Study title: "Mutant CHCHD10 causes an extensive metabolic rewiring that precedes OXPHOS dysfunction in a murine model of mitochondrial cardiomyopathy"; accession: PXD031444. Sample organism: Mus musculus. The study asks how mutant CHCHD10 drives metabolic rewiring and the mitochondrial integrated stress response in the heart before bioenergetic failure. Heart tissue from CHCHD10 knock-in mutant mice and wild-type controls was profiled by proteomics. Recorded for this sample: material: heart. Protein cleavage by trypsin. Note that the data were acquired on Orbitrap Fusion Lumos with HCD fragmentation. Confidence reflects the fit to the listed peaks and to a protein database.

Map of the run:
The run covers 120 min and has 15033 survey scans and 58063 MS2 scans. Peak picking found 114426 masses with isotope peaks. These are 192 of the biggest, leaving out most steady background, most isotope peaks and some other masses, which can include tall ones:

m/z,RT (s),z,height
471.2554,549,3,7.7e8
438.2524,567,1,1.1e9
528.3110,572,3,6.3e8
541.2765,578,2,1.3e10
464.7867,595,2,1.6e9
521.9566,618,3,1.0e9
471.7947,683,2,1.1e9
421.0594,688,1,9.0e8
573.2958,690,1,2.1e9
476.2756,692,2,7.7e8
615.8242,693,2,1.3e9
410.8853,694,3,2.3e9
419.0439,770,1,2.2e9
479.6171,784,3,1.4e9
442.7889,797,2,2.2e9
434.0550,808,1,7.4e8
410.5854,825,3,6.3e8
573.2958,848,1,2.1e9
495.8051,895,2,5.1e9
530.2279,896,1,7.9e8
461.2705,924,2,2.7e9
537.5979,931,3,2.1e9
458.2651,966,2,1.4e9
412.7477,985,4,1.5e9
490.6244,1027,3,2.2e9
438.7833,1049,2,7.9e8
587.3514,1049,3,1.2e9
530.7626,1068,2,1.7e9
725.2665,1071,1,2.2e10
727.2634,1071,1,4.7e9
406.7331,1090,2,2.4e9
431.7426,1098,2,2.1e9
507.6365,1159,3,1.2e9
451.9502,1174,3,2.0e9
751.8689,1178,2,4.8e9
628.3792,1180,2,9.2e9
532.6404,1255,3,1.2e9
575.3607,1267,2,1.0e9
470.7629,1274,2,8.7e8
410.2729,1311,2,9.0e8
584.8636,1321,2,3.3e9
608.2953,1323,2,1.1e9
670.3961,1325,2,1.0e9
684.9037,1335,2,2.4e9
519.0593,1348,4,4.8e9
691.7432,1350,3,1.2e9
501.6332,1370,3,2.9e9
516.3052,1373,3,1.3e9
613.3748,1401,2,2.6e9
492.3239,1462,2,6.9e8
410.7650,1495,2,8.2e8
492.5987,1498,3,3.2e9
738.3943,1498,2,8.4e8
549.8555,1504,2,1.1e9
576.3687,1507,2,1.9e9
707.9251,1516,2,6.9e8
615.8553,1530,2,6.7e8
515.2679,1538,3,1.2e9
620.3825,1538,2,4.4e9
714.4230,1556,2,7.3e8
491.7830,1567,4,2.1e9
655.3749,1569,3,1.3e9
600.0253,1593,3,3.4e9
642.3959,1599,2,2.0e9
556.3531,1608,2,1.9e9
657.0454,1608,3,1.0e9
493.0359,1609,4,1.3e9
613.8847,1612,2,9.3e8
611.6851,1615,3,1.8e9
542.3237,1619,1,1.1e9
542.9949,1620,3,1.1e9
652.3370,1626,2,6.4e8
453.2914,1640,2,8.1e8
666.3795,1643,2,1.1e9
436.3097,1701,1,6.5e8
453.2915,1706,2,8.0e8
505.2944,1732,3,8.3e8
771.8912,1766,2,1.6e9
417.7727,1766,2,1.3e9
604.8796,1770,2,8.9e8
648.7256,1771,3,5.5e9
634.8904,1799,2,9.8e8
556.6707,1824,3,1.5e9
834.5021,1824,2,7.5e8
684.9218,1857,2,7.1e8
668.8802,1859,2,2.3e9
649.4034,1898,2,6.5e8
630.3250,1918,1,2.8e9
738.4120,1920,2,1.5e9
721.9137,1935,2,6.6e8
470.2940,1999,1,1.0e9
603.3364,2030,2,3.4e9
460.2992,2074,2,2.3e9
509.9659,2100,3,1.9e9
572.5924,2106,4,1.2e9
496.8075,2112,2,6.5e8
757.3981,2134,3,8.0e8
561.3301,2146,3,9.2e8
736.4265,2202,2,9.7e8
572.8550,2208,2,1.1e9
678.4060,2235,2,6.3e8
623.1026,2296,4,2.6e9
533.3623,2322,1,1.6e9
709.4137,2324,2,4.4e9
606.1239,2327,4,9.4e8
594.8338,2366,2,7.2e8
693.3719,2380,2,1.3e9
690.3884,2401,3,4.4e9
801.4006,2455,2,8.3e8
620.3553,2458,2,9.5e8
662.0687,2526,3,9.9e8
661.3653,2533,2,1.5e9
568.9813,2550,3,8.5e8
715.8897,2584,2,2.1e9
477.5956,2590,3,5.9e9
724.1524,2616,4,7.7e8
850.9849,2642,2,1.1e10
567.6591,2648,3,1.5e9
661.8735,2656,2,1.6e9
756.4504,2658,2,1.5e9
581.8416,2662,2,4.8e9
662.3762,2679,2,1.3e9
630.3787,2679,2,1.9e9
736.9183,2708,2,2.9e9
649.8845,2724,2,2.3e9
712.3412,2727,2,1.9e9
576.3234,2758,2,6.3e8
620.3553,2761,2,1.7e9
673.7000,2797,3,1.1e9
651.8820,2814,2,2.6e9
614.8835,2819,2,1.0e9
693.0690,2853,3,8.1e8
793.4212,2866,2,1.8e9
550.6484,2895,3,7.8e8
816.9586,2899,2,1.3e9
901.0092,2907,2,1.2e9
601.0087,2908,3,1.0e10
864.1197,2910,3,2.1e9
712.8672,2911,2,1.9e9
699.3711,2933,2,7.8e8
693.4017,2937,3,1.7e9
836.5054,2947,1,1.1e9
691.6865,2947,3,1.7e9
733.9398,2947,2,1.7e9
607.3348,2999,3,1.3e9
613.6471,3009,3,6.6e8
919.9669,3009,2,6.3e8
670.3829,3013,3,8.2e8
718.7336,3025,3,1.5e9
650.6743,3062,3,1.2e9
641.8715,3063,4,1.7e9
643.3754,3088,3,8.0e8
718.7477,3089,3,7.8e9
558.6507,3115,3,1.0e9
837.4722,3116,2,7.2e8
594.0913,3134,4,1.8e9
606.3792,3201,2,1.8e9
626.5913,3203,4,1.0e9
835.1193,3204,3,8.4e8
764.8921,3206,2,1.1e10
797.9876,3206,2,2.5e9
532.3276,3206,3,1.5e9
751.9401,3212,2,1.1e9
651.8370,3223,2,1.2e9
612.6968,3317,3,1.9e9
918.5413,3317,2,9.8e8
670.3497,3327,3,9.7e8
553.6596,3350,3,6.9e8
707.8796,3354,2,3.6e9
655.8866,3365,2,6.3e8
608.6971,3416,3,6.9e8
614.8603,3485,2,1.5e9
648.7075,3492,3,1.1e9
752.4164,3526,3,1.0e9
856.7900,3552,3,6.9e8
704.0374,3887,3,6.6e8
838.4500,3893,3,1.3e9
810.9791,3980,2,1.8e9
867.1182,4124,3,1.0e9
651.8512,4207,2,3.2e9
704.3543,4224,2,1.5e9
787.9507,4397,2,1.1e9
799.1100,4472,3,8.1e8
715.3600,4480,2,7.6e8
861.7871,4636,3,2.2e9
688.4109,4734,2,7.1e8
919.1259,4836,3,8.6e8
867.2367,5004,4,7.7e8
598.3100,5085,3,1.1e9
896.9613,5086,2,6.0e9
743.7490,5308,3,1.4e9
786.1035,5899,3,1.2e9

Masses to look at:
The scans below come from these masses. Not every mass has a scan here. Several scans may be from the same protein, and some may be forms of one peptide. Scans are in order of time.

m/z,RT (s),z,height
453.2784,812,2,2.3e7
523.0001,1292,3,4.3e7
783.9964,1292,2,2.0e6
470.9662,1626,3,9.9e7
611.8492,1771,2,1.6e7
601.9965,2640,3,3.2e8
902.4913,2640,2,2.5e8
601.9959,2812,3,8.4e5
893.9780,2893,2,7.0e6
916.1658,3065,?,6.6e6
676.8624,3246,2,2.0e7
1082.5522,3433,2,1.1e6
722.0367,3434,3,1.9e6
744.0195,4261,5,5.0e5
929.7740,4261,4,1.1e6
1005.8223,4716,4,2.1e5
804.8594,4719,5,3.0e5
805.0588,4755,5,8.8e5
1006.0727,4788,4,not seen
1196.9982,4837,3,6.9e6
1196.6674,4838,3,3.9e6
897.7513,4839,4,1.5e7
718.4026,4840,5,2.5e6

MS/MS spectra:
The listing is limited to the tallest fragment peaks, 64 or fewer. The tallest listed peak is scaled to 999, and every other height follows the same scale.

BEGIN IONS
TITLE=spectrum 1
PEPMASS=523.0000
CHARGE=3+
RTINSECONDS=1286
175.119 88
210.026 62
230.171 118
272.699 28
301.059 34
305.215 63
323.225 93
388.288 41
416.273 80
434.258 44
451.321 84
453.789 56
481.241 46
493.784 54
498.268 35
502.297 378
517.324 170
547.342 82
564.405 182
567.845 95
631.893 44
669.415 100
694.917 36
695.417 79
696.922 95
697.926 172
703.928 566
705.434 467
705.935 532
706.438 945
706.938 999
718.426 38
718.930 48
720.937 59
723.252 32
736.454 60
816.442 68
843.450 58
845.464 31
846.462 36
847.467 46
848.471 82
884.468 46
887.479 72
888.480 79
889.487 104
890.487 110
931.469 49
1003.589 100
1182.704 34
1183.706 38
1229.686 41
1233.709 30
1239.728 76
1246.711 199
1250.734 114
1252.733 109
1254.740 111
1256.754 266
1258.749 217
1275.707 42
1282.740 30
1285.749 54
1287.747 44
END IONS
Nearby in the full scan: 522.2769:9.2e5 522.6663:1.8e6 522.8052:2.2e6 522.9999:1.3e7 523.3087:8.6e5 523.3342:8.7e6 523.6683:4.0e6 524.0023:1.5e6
Proposed sequence: RK[+304.2071]LEGDLK[+304.2071] (0.95)
Protein: Myosin-6 (Myh6, Q02566) (or a close relative)
Annotated peaks: y1+ at 451.321; y2+ at 564.405; y4+ at 736.454; b4++ at 416.273; b6+ at 1003.589; b6++ at 502.297; y5-NH3+ at 848.471; b6-NH3++ at 493.784; parent-NH3+++ at 517.324; intact tag at 305.215

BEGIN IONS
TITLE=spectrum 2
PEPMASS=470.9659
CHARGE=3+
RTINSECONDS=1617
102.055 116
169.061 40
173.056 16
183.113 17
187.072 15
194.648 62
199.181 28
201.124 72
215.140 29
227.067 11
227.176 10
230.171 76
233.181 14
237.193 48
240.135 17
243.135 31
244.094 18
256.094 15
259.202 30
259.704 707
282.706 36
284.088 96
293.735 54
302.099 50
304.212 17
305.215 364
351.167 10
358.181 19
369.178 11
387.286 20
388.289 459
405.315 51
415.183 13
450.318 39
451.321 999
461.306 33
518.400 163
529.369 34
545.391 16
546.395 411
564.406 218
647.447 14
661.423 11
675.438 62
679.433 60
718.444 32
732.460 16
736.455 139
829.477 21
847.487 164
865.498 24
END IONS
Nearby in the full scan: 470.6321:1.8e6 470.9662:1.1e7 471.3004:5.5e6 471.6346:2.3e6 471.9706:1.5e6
Proposed sequence: K[+304.2071]LEGDLK[+304.2071] (0.35) / K[+304.2071]LEGDIK[+304.2071] (0.35) / [+304.2071]-KLEGDLK[+304.2071] (0.05) / something else (0.25)
Protein: Myosin-6 (Myh6, Q02566) (or a close relative), if the peptide is right
Annotated peaks, taking the likeliest candidate: y1+ at 451.321; y2+ at 564.406; y2++ at 282.706; y3+ at 679.433; y4+ at 736.455; y5+ at 865.498; b2+ at 546.395; b3+ at 675.438; b4+ at 732.460; b5+ at 847.487; y3-H2O+ at 661.423; y4-H2O+ at 718.444; b2-NH3+ at 529.369; b5-H2O+ at 829.477; a1+ at 405.315; a2+ at 518.400; a3+ at 647.447; int. EG-H2O at 169.061; int. GD at 173.056; int. EG at 187.072; int. LE-CO at 215.140; int. LE at 243.135; int. EGD-H2O at 284.088; int. EGD at 302.099; int. LEGD at 415.183; imm. E at 102.055; intact tag at 305.215

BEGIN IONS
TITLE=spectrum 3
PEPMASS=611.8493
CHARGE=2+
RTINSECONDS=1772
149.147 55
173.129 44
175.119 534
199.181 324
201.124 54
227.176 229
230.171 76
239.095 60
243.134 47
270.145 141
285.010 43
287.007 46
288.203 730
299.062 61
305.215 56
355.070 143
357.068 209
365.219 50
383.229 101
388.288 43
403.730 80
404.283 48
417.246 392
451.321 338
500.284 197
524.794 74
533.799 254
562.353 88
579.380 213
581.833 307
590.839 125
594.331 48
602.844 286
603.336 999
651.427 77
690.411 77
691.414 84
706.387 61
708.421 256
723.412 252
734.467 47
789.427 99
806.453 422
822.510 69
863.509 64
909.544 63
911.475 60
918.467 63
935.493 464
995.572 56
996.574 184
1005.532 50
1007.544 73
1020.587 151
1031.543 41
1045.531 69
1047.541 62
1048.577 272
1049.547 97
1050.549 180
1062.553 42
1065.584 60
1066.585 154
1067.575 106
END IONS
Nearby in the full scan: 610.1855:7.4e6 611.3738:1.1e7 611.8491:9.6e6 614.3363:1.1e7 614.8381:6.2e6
Proposed sequence: [+304.2071]-VRMDLER (0.70) / [+304.2071]-VRMDELR (0.10) / something else (0.20)
Protein: Myosin-6 (Myh6, Q02566) (or a close relative), if the peptide is right
Annotated peaks, taking the likeliest candidate: y1+ at 175.119; y3+ at 417.246; b1+ at 404.283; b4+ at 806.453; b4++ at 403.730; b6+ at 1048.577; b6++ at 524.794; b4-NH3+ at 789.427; b6-NH3+ at 1031.543; a6+ at 1020.587; parent-H2O++ at 602.844; parent-NH3++ at 603.336; intact tag at 305.215

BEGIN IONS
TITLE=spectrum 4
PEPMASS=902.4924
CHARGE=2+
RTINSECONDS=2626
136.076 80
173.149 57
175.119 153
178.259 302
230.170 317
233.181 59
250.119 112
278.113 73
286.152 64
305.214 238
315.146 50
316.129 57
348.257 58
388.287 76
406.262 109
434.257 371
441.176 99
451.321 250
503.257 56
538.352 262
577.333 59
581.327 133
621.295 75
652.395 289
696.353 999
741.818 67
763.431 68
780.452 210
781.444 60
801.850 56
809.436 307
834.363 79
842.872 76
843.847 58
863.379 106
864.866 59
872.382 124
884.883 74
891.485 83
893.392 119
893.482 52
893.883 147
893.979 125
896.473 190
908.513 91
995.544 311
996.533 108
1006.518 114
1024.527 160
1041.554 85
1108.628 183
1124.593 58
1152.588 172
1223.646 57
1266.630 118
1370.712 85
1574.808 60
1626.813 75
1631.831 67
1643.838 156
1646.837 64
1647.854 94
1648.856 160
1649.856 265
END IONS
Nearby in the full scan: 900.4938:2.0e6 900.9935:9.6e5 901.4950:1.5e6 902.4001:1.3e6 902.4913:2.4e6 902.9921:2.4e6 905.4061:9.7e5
Proposed sequence: [+304.2071]-EFDISQQNSK[+304.2071] (0.99)
Protein: Myosin-6 (Myh6, Q02566)
Annotated peaks: y1+ at 451.321; y2+ at 538.352; y3+ at 652.395; y4+ at 780.452; y5+ at 908.513; y6+ at 995.544; y7+ at 1108.628; y8+ at 1223.646; y9+ at 1370.712; b1+ at 434.257; b2+ at 581.327; b3+ at 696.353; b4+ at 809.436; b5+ at 896.473; b6+ at 1024.527; b7+ at 1152.588; b8+ at 1266.630; y4-NH3+ at 763.431; y5-NH3+ at 891.485; b6-H2O+ at 1006.518; a1+ at 406.262; a4+ at 781.444; a6+ at 996.533; a7+ at 1124.593; parent-H2O++ at 893.482; parent-NH3++ at 893.979; intact tag at 305.214

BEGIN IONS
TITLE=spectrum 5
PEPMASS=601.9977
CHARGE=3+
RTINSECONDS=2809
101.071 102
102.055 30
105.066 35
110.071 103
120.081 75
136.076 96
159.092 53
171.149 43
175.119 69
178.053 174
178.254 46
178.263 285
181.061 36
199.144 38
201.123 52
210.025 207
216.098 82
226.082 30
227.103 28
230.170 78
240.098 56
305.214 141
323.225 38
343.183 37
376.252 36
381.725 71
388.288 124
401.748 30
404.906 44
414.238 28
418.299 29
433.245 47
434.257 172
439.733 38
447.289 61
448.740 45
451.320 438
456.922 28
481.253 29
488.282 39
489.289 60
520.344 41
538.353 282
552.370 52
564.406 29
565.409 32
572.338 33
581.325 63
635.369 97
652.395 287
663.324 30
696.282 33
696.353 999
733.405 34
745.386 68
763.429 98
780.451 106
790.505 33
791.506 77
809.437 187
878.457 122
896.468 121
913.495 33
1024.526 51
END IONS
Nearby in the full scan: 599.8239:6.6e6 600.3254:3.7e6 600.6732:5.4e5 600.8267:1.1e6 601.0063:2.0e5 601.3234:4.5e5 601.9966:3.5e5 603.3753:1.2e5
The same neutral mass as scan 4, at another charge, but 3 min later. Recurring here: that scan's b3+, b4+, b5+, b6+, y1+, y2+, y3+ and y4+.
Proposed sequence: [+304.2071]-EFDISQQNSK[+304.2071] (0.99)
Protein: Myosin-6 (Myh6, Q02566)
Annotated peaks: y1+ at 451.320; y2+ at 538.353; y3+ at 652.395; y4+ at 780.451; b1+ at 434.257; b2+ at 581.325; b3+ at 696.353; b4+ at 809.437; b5+ at 896.468; b6+ at 1024.526; y2-H2O+ at 520.344; y3-NH3+ at 635.369; y4-NH3+ at 763.429; y4-H2O++ at 381.725; b5-H2O+ at 878.457; int. IS at 201.123; int. SQ at 216.098; imm. Q at 101.071; imm. E at 102.055; imm. F at 120.081; intact tag at 305.214

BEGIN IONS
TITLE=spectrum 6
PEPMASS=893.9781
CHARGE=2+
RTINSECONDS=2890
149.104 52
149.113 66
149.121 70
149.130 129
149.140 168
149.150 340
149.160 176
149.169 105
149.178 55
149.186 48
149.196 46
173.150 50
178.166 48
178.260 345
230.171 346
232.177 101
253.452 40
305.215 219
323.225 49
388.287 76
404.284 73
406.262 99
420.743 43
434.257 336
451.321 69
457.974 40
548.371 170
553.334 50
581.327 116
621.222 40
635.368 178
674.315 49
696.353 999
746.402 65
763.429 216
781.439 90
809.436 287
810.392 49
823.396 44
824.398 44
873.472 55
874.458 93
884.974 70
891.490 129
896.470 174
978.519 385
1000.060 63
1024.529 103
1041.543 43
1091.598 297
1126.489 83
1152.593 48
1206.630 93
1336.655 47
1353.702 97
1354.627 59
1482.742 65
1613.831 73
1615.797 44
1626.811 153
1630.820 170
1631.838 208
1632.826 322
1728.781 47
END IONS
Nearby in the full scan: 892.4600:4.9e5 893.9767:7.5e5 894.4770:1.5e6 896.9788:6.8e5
Compared with scan 4, the neutral mass is about 17.03 Da lighter. Shared peaks include that scan's b1+, b2+, b3+, b4+, b5+, b6+, b7+ and y1+. Shifted by that mass: that scan's y3+ to 635.368, y4+ to 763.429, y5+ to 891.490, y6+ to 978.519, y7+ to 1091.598.
Proposed sequence: [+304.2071]-EFDISQQN[-17.0265]SK[+304.2071] (0.75) / something else (0.25)
Protein: Myosin-6 (Myh6, Q02566), if the peptide is right
Annotated peaks: y1+ at 451.321; y3+ at 635.368; y4+ at 763.429; y5+ at 891.490; y6+ at 978.519; y7+ at 1091.598; y8+ at 1206.630; y9+ at 1353.702; b1+ at 434.257; b2+ at 581.327; b3+ at 696.353; b4+ at 809.436; b5+ at 896.470; b6+ at 1024.529; b7+ at 1152.593; y4-NH3+ at 746.402; y5-H2O+ at 873.472; y5-NH3+ at 874.458; a1+ at 406.262; a2+ at 553.334; a4+ at 781.439; parent-H2O++ at 884.974; intact tag at 305.215

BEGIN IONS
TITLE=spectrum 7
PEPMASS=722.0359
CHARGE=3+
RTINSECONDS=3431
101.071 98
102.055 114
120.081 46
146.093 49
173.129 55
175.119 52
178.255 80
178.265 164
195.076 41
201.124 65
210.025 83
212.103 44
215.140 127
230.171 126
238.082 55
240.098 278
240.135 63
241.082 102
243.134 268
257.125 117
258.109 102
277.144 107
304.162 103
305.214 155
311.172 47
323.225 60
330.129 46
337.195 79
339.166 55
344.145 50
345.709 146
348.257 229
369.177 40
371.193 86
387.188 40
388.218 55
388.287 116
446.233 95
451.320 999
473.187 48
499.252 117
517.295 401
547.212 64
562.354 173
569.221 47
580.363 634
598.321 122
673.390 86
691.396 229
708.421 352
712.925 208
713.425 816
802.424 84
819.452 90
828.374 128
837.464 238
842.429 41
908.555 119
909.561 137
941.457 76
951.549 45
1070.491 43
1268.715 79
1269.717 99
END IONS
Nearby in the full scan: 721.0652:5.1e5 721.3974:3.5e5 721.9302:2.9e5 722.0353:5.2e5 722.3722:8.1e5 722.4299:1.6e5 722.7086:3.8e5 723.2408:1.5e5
Proposed sequence: LEQQVDDLEGSLEQEK[+304.2071] (0.99)
Protein: Myosin-6 (Myh6, Q02566) (or a close relative)
Annotated peaks: y1+ at 451.320; y2+ at 580.363; y3+ at 708.421; y4+ at 837.464; b2+ at 243.134; b3+ at 371.193; b4+ at 499.252; b5+ at 598.321; b7+ at 828.374; b8+ at 941.457; b9+ at 1070.491; y2-H2O+ at 562.354; y3-NH3+ at 691.396; y3-H2O++ at 345.709; y4-H2O+ at 819.452; a2+ at 215.140; int. SL-CO at 173.129; int. SL at 201.124; int. EQ-H2O at 240.098; int. QQ at 257.125; int. EQ at 258.109; int. VDD at 330.129; int. DDL at 344.145; int. LEGS at 387.188; int. DDLE at 473.187; imm. Q at 101.071; imm. E at 102.055; intact tag at 305.214

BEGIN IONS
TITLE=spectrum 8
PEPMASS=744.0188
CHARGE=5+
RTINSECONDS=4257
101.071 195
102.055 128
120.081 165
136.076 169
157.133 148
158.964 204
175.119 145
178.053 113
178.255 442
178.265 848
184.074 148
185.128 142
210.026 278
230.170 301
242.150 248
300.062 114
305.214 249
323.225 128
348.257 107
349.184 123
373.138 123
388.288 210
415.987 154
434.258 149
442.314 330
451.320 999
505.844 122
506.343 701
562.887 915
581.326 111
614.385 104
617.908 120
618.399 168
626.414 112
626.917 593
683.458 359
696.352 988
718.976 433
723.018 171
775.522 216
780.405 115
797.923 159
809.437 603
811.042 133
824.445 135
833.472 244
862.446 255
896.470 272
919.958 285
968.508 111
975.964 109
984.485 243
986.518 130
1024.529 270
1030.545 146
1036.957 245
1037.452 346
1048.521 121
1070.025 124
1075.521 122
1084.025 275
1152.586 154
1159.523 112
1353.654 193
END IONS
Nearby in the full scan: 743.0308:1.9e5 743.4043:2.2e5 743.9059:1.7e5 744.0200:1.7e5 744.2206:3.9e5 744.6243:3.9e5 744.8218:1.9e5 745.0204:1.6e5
Proposed sequence: EFDISQQNSK[+304.2071]IEDEQALALQLQK[+304.2071]K[+304.2071] (0.99)
Protein: Myosin-6 (Myh6, Q02566)
Annotated peaks: y1+ at 451.320; y2++ at 442.314; y3++ at 506.343; y4++ at 562.887; y5++ at 626.917; y6++ at 683.458; y7++ at 718.976; y8++ at 775.522; y9++ at 811.042; b11++ at 797.923; b12++ at 862.446; b13++ at 919.958; b14++ at 984.485; b15++ at 1048.521; b16++ at 1084.025; y5-NH3++ at 618.399; b14-NH3++ at 975.964; b16-NH3++ at 1075.521; a1+ at 102.055; int. AL-CO at 157.133; int. AL at 185.128; int. LQ at 242.150; int. DEQ at 373.138; imm. Q at 101.071; imm. F at 120.081; intact tag at 305.214

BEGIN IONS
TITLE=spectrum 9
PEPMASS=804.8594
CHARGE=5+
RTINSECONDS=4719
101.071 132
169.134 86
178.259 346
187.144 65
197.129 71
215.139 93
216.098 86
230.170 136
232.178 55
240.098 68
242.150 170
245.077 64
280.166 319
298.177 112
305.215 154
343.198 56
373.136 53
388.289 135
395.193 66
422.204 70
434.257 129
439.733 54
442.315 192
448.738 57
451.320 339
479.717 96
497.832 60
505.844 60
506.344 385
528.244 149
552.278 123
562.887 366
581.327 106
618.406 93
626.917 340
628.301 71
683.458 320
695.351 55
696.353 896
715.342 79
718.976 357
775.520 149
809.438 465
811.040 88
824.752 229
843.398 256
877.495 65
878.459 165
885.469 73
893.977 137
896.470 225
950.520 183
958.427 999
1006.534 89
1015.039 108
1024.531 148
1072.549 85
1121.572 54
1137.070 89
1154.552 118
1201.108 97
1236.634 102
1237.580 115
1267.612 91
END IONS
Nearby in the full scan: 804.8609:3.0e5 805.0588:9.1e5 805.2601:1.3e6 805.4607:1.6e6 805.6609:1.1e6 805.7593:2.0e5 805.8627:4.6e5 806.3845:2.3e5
Against scan 8, the neutral mass is about 304.20 Da heavier. Shared peaks include that scan's y2++, y3++, y4++, y5++, y6++, y7++, y8++ and y9++.
Proposed sequence: [+304.2071]-EFDISQQNSK[+304.2071]IEDEQALALQLQK[+304.2071]K[+304.2071] (0.99)
Protein: Myosin-6 (Myh6, Q02566)
Annotated peaks: y1+ at 451.320; y2++ at 442.315; y3++ at 506.344; y4++ at 562.887; y5++ at 626.917; y6++ at 683.458; y7++ at 718.976; y8++ at 775.520; y9++ at 811.040; b1+ at 434.257; b2+ at 581.327; b3+ at 696.353; b4+ at 809.438; b5+ at 896.470; b6+ at 1024.531; y3-NH3++ at 497.832; y5-NH3++ at 618.406; b5-H2O+ at 878.459; int. SQ at 216.098; int. LQ at 242.150; int. ED at 245.077; int. DEQ at 373.136; imm. Q at 101.071; intact tag at 305.215

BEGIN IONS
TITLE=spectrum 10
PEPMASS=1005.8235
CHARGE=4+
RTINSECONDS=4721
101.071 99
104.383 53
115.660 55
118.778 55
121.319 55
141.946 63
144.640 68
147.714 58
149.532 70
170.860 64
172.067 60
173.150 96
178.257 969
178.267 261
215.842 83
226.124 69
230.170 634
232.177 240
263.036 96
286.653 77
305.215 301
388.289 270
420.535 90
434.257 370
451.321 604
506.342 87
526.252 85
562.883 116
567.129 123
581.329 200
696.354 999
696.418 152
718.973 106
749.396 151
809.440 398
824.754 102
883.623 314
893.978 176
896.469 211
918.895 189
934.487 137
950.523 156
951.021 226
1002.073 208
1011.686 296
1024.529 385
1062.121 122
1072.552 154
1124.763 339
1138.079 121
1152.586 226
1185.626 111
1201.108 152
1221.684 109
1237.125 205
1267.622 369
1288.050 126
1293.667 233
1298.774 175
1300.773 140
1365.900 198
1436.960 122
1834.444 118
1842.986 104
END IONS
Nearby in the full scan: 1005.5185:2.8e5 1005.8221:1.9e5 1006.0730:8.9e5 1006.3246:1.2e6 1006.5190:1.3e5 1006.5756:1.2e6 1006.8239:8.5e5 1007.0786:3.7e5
Same neutral mass as scan 9, in a different charge state and at about the same time. Shared peaks include scan 9's b3+, b4+, b5+, b6+, y1+, y3++, y4++ and y7++.
Proposed sequence: [+304.2071]-EFDISQQNSK[+304.2071]IEDEQALALQLQK[+304.2071]K[+304.2071] (0.99)
Protein: Myosin-6 (Myh6, Q02566)
Annotated peaks: y1+ at 451.321; y2+ at 883.623; y3+ at 1011.686; y3++ at 506.342; y4+ at 1124.763; y4++ at 562.883; y6+ at 1365.900; y7+ at 1436.960; y7++ at 718.973; y16+++ at 918.895; b1+ at 434.257; b2+ at 581.329; b3+ at 696.354; b4+ at 809.440; b5+ at 896.469; b6+ at 1024.529; b7+ at 1152.586; imm. Q at 101.071; intact tag at 305.215

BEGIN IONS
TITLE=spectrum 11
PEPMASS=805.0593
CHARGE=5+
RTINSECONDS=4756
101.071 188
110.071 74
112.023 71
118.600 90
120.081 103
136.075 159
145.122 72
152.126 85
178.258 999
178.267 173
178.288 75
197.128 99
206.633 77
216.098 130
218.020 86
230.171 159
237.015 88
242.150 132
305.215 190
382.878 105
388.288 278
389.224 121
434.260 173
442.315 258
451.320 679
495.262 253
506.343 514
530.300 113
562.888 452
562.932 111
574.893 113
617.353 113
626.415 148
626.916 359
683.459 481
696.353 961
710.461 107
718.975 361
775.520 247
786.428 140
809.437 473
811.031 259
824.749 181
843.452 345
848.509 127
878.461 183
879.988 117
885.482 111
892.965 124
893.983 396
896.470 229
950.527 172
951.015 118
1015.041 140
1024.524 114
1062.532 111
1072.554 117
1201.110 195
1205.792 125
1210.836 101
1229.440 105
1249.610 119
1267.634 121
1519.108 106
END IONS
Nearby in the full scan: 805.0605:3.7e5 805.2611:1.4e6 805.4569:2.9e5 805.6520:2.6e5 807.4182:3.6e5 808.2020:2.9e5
Relative to scan 10, the neutral mass is about 1.00 Da heavier. Recurring here: scan 10's b3+, b4+, b5+, b6+, y1+, y3++, y4++ and y7++.
Proposed sequence: [+304.2071]-EFDISQQN[+0.9840]SK[+304.2071]IEDEQALALQLQK[+304.2071]K[+304.2071] (0.80) / [+304.2071]-EFDISQQ[+0.9840]NSK[+304.2071]IEDEQALALQLQK[+304.2071]K[+304.2071] (0.20)
Protein: Myosin-6 (Myh6, Q02566)
Annotated peaks, taking the likeliest candidate: y1+ at 451.320; y2++ at 442.315; y3++ at 506.343; y4++ at 562.888; y5++ at 626.916; y6++ at 683.459; y7++ at 718.975; y8++ at 775.520; y9++ at 811.031; b1+ at 434.260; b3+ at 696.353; b4+ at 809.437; b5+ at 896.470; b6+ at 1024.524; b10++ at 893.983; b11++ at 950.527; b12++ at 1015.041; b13++ at 1072.554; b15++ at 1201.110; y7-NH3++ at 710.461; b5-H2O+ at 878.461; b8-H2O+ at 1249.610; int. SQ at 216.098; int. LQ at 242.150; imm. Q at 101.071; imm. F at 120.081; intact tag at 305.215

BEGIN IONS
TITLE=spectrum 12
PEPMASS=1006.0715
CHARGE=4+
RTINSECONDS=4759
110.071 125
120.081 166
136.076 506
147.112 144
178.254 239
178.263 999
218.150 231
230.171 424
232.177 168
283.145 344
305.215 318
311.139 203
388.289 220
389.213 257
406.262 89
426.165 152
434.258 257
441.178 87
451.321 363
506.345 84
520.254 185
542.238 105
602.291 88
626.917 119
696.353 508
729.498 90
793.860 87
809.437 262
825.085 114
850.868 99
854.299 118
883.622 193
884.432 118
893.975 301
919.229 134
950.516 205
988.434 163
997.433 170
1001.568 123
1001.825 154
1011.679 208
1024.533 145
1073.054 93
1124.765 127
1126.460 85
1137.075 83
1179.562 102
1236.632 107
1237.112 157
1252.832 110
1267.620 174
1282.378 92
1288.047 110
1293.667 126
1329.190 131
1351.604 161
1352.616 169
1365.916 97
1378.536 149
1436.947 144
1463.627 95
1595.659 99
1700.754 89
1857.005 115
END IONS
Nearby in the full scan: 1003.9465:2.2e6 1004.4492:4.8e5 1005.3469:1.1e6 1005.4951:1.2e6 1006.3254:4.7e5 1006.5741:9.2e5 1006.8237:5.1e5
Compared with scan 10, the neutral mass is about 0.99 Da heavier. Shared peaks include that scan's b6+, y1+, y2+, y3+, y3++, y4+, y6+ and y7+.
Proposed sequence: [+304.2071]-EFDISQQN[+0.9840]SK[+304.2071]IEDEQALALQLQK[+304.2071]K[+304.2071] (0.75) / [+304.2071]-EFDISQQ[+0.9840]NSK[+304.2071]IEDEQALALQLQK[+304.2071]K[+304.2071] (0.20)
Protein: Myosin-6 (Myh6, Q02566)
Annotated peaks, taking the likeliest candidate: y1+ at 451.321; y2+ at 883.622; y3+ at 1011.679; y3++ at 506.345; y4+ at 1124.765; y5+ at 1252.832; y5++ at 626.917; y6+ at 1365.916; y7+ at 1436.947; b1+ at 434.258; b3+ at 696.353; b4+ at 809.437; b6+ at 1024.533; b8+ at 1267.620; b10++ at 893.975; b11++ at 950.516; b14++ at 1137.075; b16++ at 1236.632; a1+ at 406.262; parent-H2O++++ at 1001.568; parent-NH3++++ at 1001.825; imm. F at 120.081; intact tag at 305.215

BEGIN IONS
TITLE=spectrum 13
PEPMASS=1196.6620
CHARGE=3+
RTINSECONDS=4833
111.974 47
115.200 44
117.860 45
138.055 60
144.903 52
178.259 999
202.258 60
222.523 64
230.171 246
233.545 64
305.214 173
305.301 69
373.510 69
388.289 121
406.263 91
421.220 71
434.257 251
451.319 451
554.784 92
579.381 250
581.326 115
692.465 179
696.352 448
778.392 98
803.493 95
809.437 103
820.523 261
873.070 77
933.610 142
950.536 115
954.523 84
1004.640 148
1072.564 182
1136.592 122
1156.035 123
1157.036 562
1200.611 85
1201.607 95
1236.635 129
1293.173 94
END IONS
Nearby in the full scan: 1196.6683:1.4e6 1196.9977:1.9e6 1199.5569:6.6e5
Against scan 9, the neutral mass is about 432.30 Da lighter. The peaks in common include scan 9's b1+, b2+, b3+, b4+ and y1+.
Proposed sequence: [+304.2071]-EFDISQQNSK[+304.2071]IEDEQALALQLQK[+304.2071] (0.99)
Protein: Myosin-6 (Myh6, Q02566)
Annotated peaks: y1+ at 451.319; y2+ at 579.381; y3+ at 692.465; y4+ at 820.523; y5+ at 933.610; y6+ at 1004.640; b1+ at 434.257; b2+ at 581.326; b3+ at 696.352; b4+ at 809.437; b14++ at 1136.592; b15++ at 1200.611; y4-NH3+ at 803.493; a1+ at 406.263; intact tag at 305.214

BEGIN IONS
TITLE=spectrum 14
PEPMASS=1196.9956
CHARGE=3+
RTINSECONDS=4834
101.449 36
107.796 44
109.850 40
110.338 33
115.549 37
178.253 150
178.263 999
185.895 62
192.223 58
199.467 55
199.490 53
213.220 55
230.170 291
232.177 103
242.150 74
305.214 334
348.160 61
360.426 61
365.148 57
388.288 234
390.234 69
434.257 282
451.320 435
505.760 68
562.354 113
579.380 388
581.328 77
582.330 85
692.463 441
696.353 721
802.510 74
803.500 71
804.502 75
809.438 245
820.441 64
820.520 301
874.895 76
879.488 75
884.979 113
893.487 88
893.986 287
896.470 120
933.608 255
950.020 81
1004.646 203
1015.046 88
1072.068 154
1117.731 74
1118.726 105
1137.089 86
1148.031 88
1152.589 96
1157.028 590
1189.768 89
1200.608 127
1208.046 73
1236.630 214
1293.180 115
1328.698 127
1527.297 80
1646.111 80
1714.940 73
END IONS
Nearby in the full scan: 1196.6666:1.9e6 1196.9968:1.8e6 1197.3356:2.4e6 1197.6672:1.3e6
Proposed sequence: [+304.2071]-EFDISQQN[+0.9840]SK[+304.2071]IEDEQALALQLQK[+304.2071] (0.25) / [+304.2071]-EFDISQQNSK[+304.2071]IEDEQ[+0.9840]ALALQLQK[+304.2071] (0.20) / [+304.2071]-EFDISQQNSK[+304.2071]IEDEQALALQLQK[+304.2071] picked at isotope +1 (0.10) / something else (0.45)
Protein: Myosin-6 (Myh6, Q02566), if the peptide is right
Annotated peaks, taking the likeliest candidate: y1+ at 451.320; y2+ at 579.380; y3+ at 692.463; y4+ at 820.520; y5+ at 933.608; y6+ at 1004.646; y7+ at 1117.731; b1+ at 434.257; b2+ at 581.328; b3+ at 696.353; b4+ at 809.438; b5+ at 896.470; b7+ at 1152.589; b10++ at 893.986; b12++ at 1015.046; b14++ at 1137.089; b16++ at 1236.630; b17++ at 1293.180; b18++ at 1328.698; y2-NH3+ at 562.354; y4-H2O+ at 802.510; y4-NH3+ at 803.500; b10-H2O++ at 884.979; int. LQ at 242.150; intact tag at 305.214

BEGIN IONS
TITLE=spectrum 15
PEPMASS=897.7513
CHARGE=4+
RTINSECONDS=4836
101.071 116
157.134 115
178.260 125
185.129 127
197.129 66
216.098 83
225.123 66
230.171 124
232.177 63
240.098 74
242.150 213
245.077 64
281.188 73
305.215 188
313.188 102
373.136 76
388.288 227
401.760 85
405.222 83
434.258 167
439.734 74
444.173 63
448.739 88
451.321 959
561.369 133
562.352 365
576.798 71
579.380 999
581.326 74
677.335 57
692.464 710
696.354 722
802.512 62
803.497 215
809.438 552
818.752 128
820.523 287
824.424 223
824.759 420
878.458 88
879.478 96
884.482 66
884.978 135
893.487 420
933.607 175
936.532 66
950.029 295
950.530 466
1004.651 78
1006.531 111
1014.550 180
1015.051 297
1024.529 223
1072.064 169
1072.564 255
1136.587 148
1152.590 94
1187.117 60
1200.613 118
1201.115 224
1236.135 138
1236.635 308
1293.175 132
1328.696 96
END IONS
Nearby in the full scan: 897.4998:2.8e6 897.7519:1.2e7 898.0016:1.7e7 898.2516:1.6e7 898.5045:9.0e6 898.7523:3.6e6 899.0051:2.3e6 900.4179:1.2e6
Same neutral mass as scan 13, at another charge and at about the same time. The peaks in common include that scan's b14++, b15++, y1+, y2+, y3+, y4+, y5+ and y6+.
Proposed sequence: [+304.2071]-EFDISQQNSK[+304.2071]IEDEQALALQLQK[+304.2071] (0.99)
Protein: Myosin-6 (Myh6, Q02566)
Annotated peaks: y1+ at 451.321; y2+ at 579.380; y3+ at 692.464; y4+ at 820.523; y5+ at 933.607; y6+ at 1004.651; b1+ at 434.258; b2+ at 581.326; b3+ at 696.354; b4+ at 809.438; b6+ at 1024.529; b7+ at 1152.590; b10++ at 893.487; b11++ at 950.029; b12++ at 1014.550; b13++ at 1072.064; b14++ at 1136.587; b15++ at 1200.613; b16++ at 1236.135; y2-H2O+ at 561.369; y2-NH3+ at 562.352; y4-H2O+ at 802.512; y4-NH3+ at 803.497; b5-H2O+ at 878.458; b10-H2O++ at 884.482; b10-NH3++ at 884.978; int. AL-CO at 157.134; int. AL at 185.129; int. SQ at 216.098; int. LQ at 242.150; int. ED at 245.077; int. QAL at 313.188; int. DEQ at 373.136; int. DEQA at 444.173; imm. Q at 101.071; intact tag at 305.215; b11++ isotope at 950.530; b12++ isotope at 1015.051; b13++ isotope at 1072.564; b15++ isotope at 1201.115; b16++ isotope at 1236.635

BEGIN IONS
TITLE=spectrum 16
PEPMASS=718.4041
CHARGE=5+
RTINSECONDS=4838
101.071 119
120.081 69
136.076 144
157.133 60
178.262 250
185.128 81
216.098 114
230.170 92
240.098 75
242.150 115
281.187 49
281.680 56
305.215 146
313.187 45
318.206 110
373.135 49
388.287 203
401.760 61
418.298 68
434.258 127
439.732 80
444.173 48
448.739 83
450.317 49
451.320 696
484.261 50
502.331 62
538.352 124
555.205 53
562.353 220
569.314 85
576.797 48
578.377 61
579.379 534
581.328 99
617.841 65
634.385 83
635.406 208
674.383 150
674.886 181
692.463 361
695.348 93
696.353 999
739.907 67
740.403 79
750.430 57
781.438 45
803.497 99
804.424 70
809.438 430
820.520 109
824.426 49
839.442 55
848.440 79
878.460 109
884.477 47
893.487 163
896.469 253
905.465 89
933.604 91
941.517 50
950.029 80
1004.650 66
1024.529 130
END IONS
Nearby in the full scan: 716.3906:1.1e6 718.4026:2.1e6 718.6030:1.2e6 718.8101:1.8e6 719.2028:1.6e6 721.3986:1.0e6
Same neutral mass as scan 15, at another charge and at about the same time. Recurring here: that scan's b10++, b11++, y1+, y2+, y3+, y4+, y5+ and y6+.
Proposed sequence: [+304.2071]-EFDISQQNSK[+304.2071]IEDEQALALQLQK[+304.2071] (0.99)
Protein: Myosin-6 (Myh6, Q02566)
Annotated peaks: y1+ at 451.320; y2+ at 579.379; y3+ at 692.463; y4+ at 820.520; y5+ at 933.604; y6+ at 1004.650; b1+ at 434.258; b2+ at 581.328; b3+ at 696.353; b4+ at 809.438; b5+ at 896.469; b6+ at 1024.529; b10++ at 893.487; b11++ at 950.029; y2-NH3+ at 562.353; y2-NH3++ at 281.680; y4-NH3+ at 803.497; b5-H2O+ at 878.460; b10-H2O++ at 884.477; b11-NH3++ at 941.517; a4+ at 781.438; int. AL-CO at 157.133; int. AL at 185.128; int. SQ at 216.098; int. LQ at 242.150; int. QAL at 313.187; int. DEQ at 373.135; int. DEQA at 444.173; int. NSK[+304.2071] at 634.385; imm. Q at 101.071; imm. F at 120.081; intact tag at 305.215

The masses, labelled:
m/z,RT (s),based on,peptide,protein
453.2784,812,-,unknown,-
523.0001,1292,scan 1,RK[+304.2071]LEGDLK[+304.2071],Myh6 (or a close relative)
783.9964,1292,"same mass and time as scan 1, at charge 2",RK[+304.2071]LEGDLK[+304.2071],Myh6 (or a close relative)
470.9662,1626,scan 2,K[+304.2071]LEGDLK[+304.2071] (only a guess),"Myh6 (or a close relative), if the peptide is right"
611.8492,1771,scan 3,[+304.2071]-VRMDLER (uncertain),"Myh6 (or a close relative), if the peptide is right"
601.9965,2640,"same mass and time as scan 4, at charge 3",[+304.2071]-EFDISQQNSK[+304.2071],Myh6
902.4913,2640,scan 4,[+304.2071]-EFDISQQNSK[+304.2071],Myh6
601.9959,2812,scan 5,[+304.2071]-EFDISQQNSK[+304.2071],Myh6
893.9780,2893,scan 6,[+304.2071]-EFDISQQN[-17.0265]SK[+304.2071] (uncertain),"Myh6, if the peptide is right"
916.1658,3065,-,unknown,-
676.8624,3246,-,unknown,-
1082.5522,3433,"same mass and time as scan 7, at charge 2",LEQQVDDLEGSLEQEK[+304.2071],Myh6 (or a close relative)
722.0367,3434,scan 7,LEQQVDDLEGSLEQEK[+304.2071],Myh6 (or a close relative)
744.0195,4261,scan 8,EFDISQQNSK[+304.2071]IEDEQALALQLQK[+304.2071]K[+304.2071],Myh6
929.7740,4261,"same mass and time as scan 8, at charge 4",EFDISQQNSK[+304.2071]IEDEQALALQLQK[+304.2071]K[+304.2071],Myh6
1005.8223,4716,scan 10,[+304.2071]-EFDISQQNSK[+304.2071]IEDEQALALQLQK[+304.2071]K[+304.2071],Myh6
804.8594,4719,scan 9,[+304.2071]-EFDISQQNSK[+304.2071]IEDEQALALQLQK[+304.2071]K[+304.2071],Myh6
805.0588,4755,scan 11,[+304.2071]-EFDISQQN[+0.9840]SK[+304.2071]IEDEQALALQLQK[+304.2071]K[+304.2071] (site uncertain),Myh6
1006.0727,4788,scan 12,[+304.2071]-EFDISQQN[+0.9840]SK[+304.2071]IEDEQALALQLQK[+304.2071]K[+304.2071] (site uncertain),Myh6
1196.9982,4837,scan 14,[+304.2071]-EFDISQQN[+0.9840]SK[+304.2071]IEDEQALALQLQK[+304.2071] (only a guess),"Myh6, if the peptide is right"
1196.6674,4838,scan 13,[+304.2071]-EFDISQQNSK[+304.2071]IEDEQALALQLQK[+304.2071],Myh6
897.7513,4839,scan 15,[+304.2071]-EFDISQQNSK[+304.2071]IEDEQALALQLQK[+304.2071],Myh6
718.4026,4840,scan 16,[+304.2071]-EFDISQQNSK[+304.2071]IEDEQALALQLQK[+304.2071],Myh6

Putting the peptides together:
- Scans 1, 4, 5, 7, 8, 9, 10, 11, 12, 13, 15 and 16: 5 peptides of Myosin-6 (Myh6, Q02566). These scans cover residues 1029-1044, 1055-1062 and 1086-1109 of its 1938 residues. 2 of the peptides could also come from a close relative. Scans 2, 3, 6 and 14 may belong here too.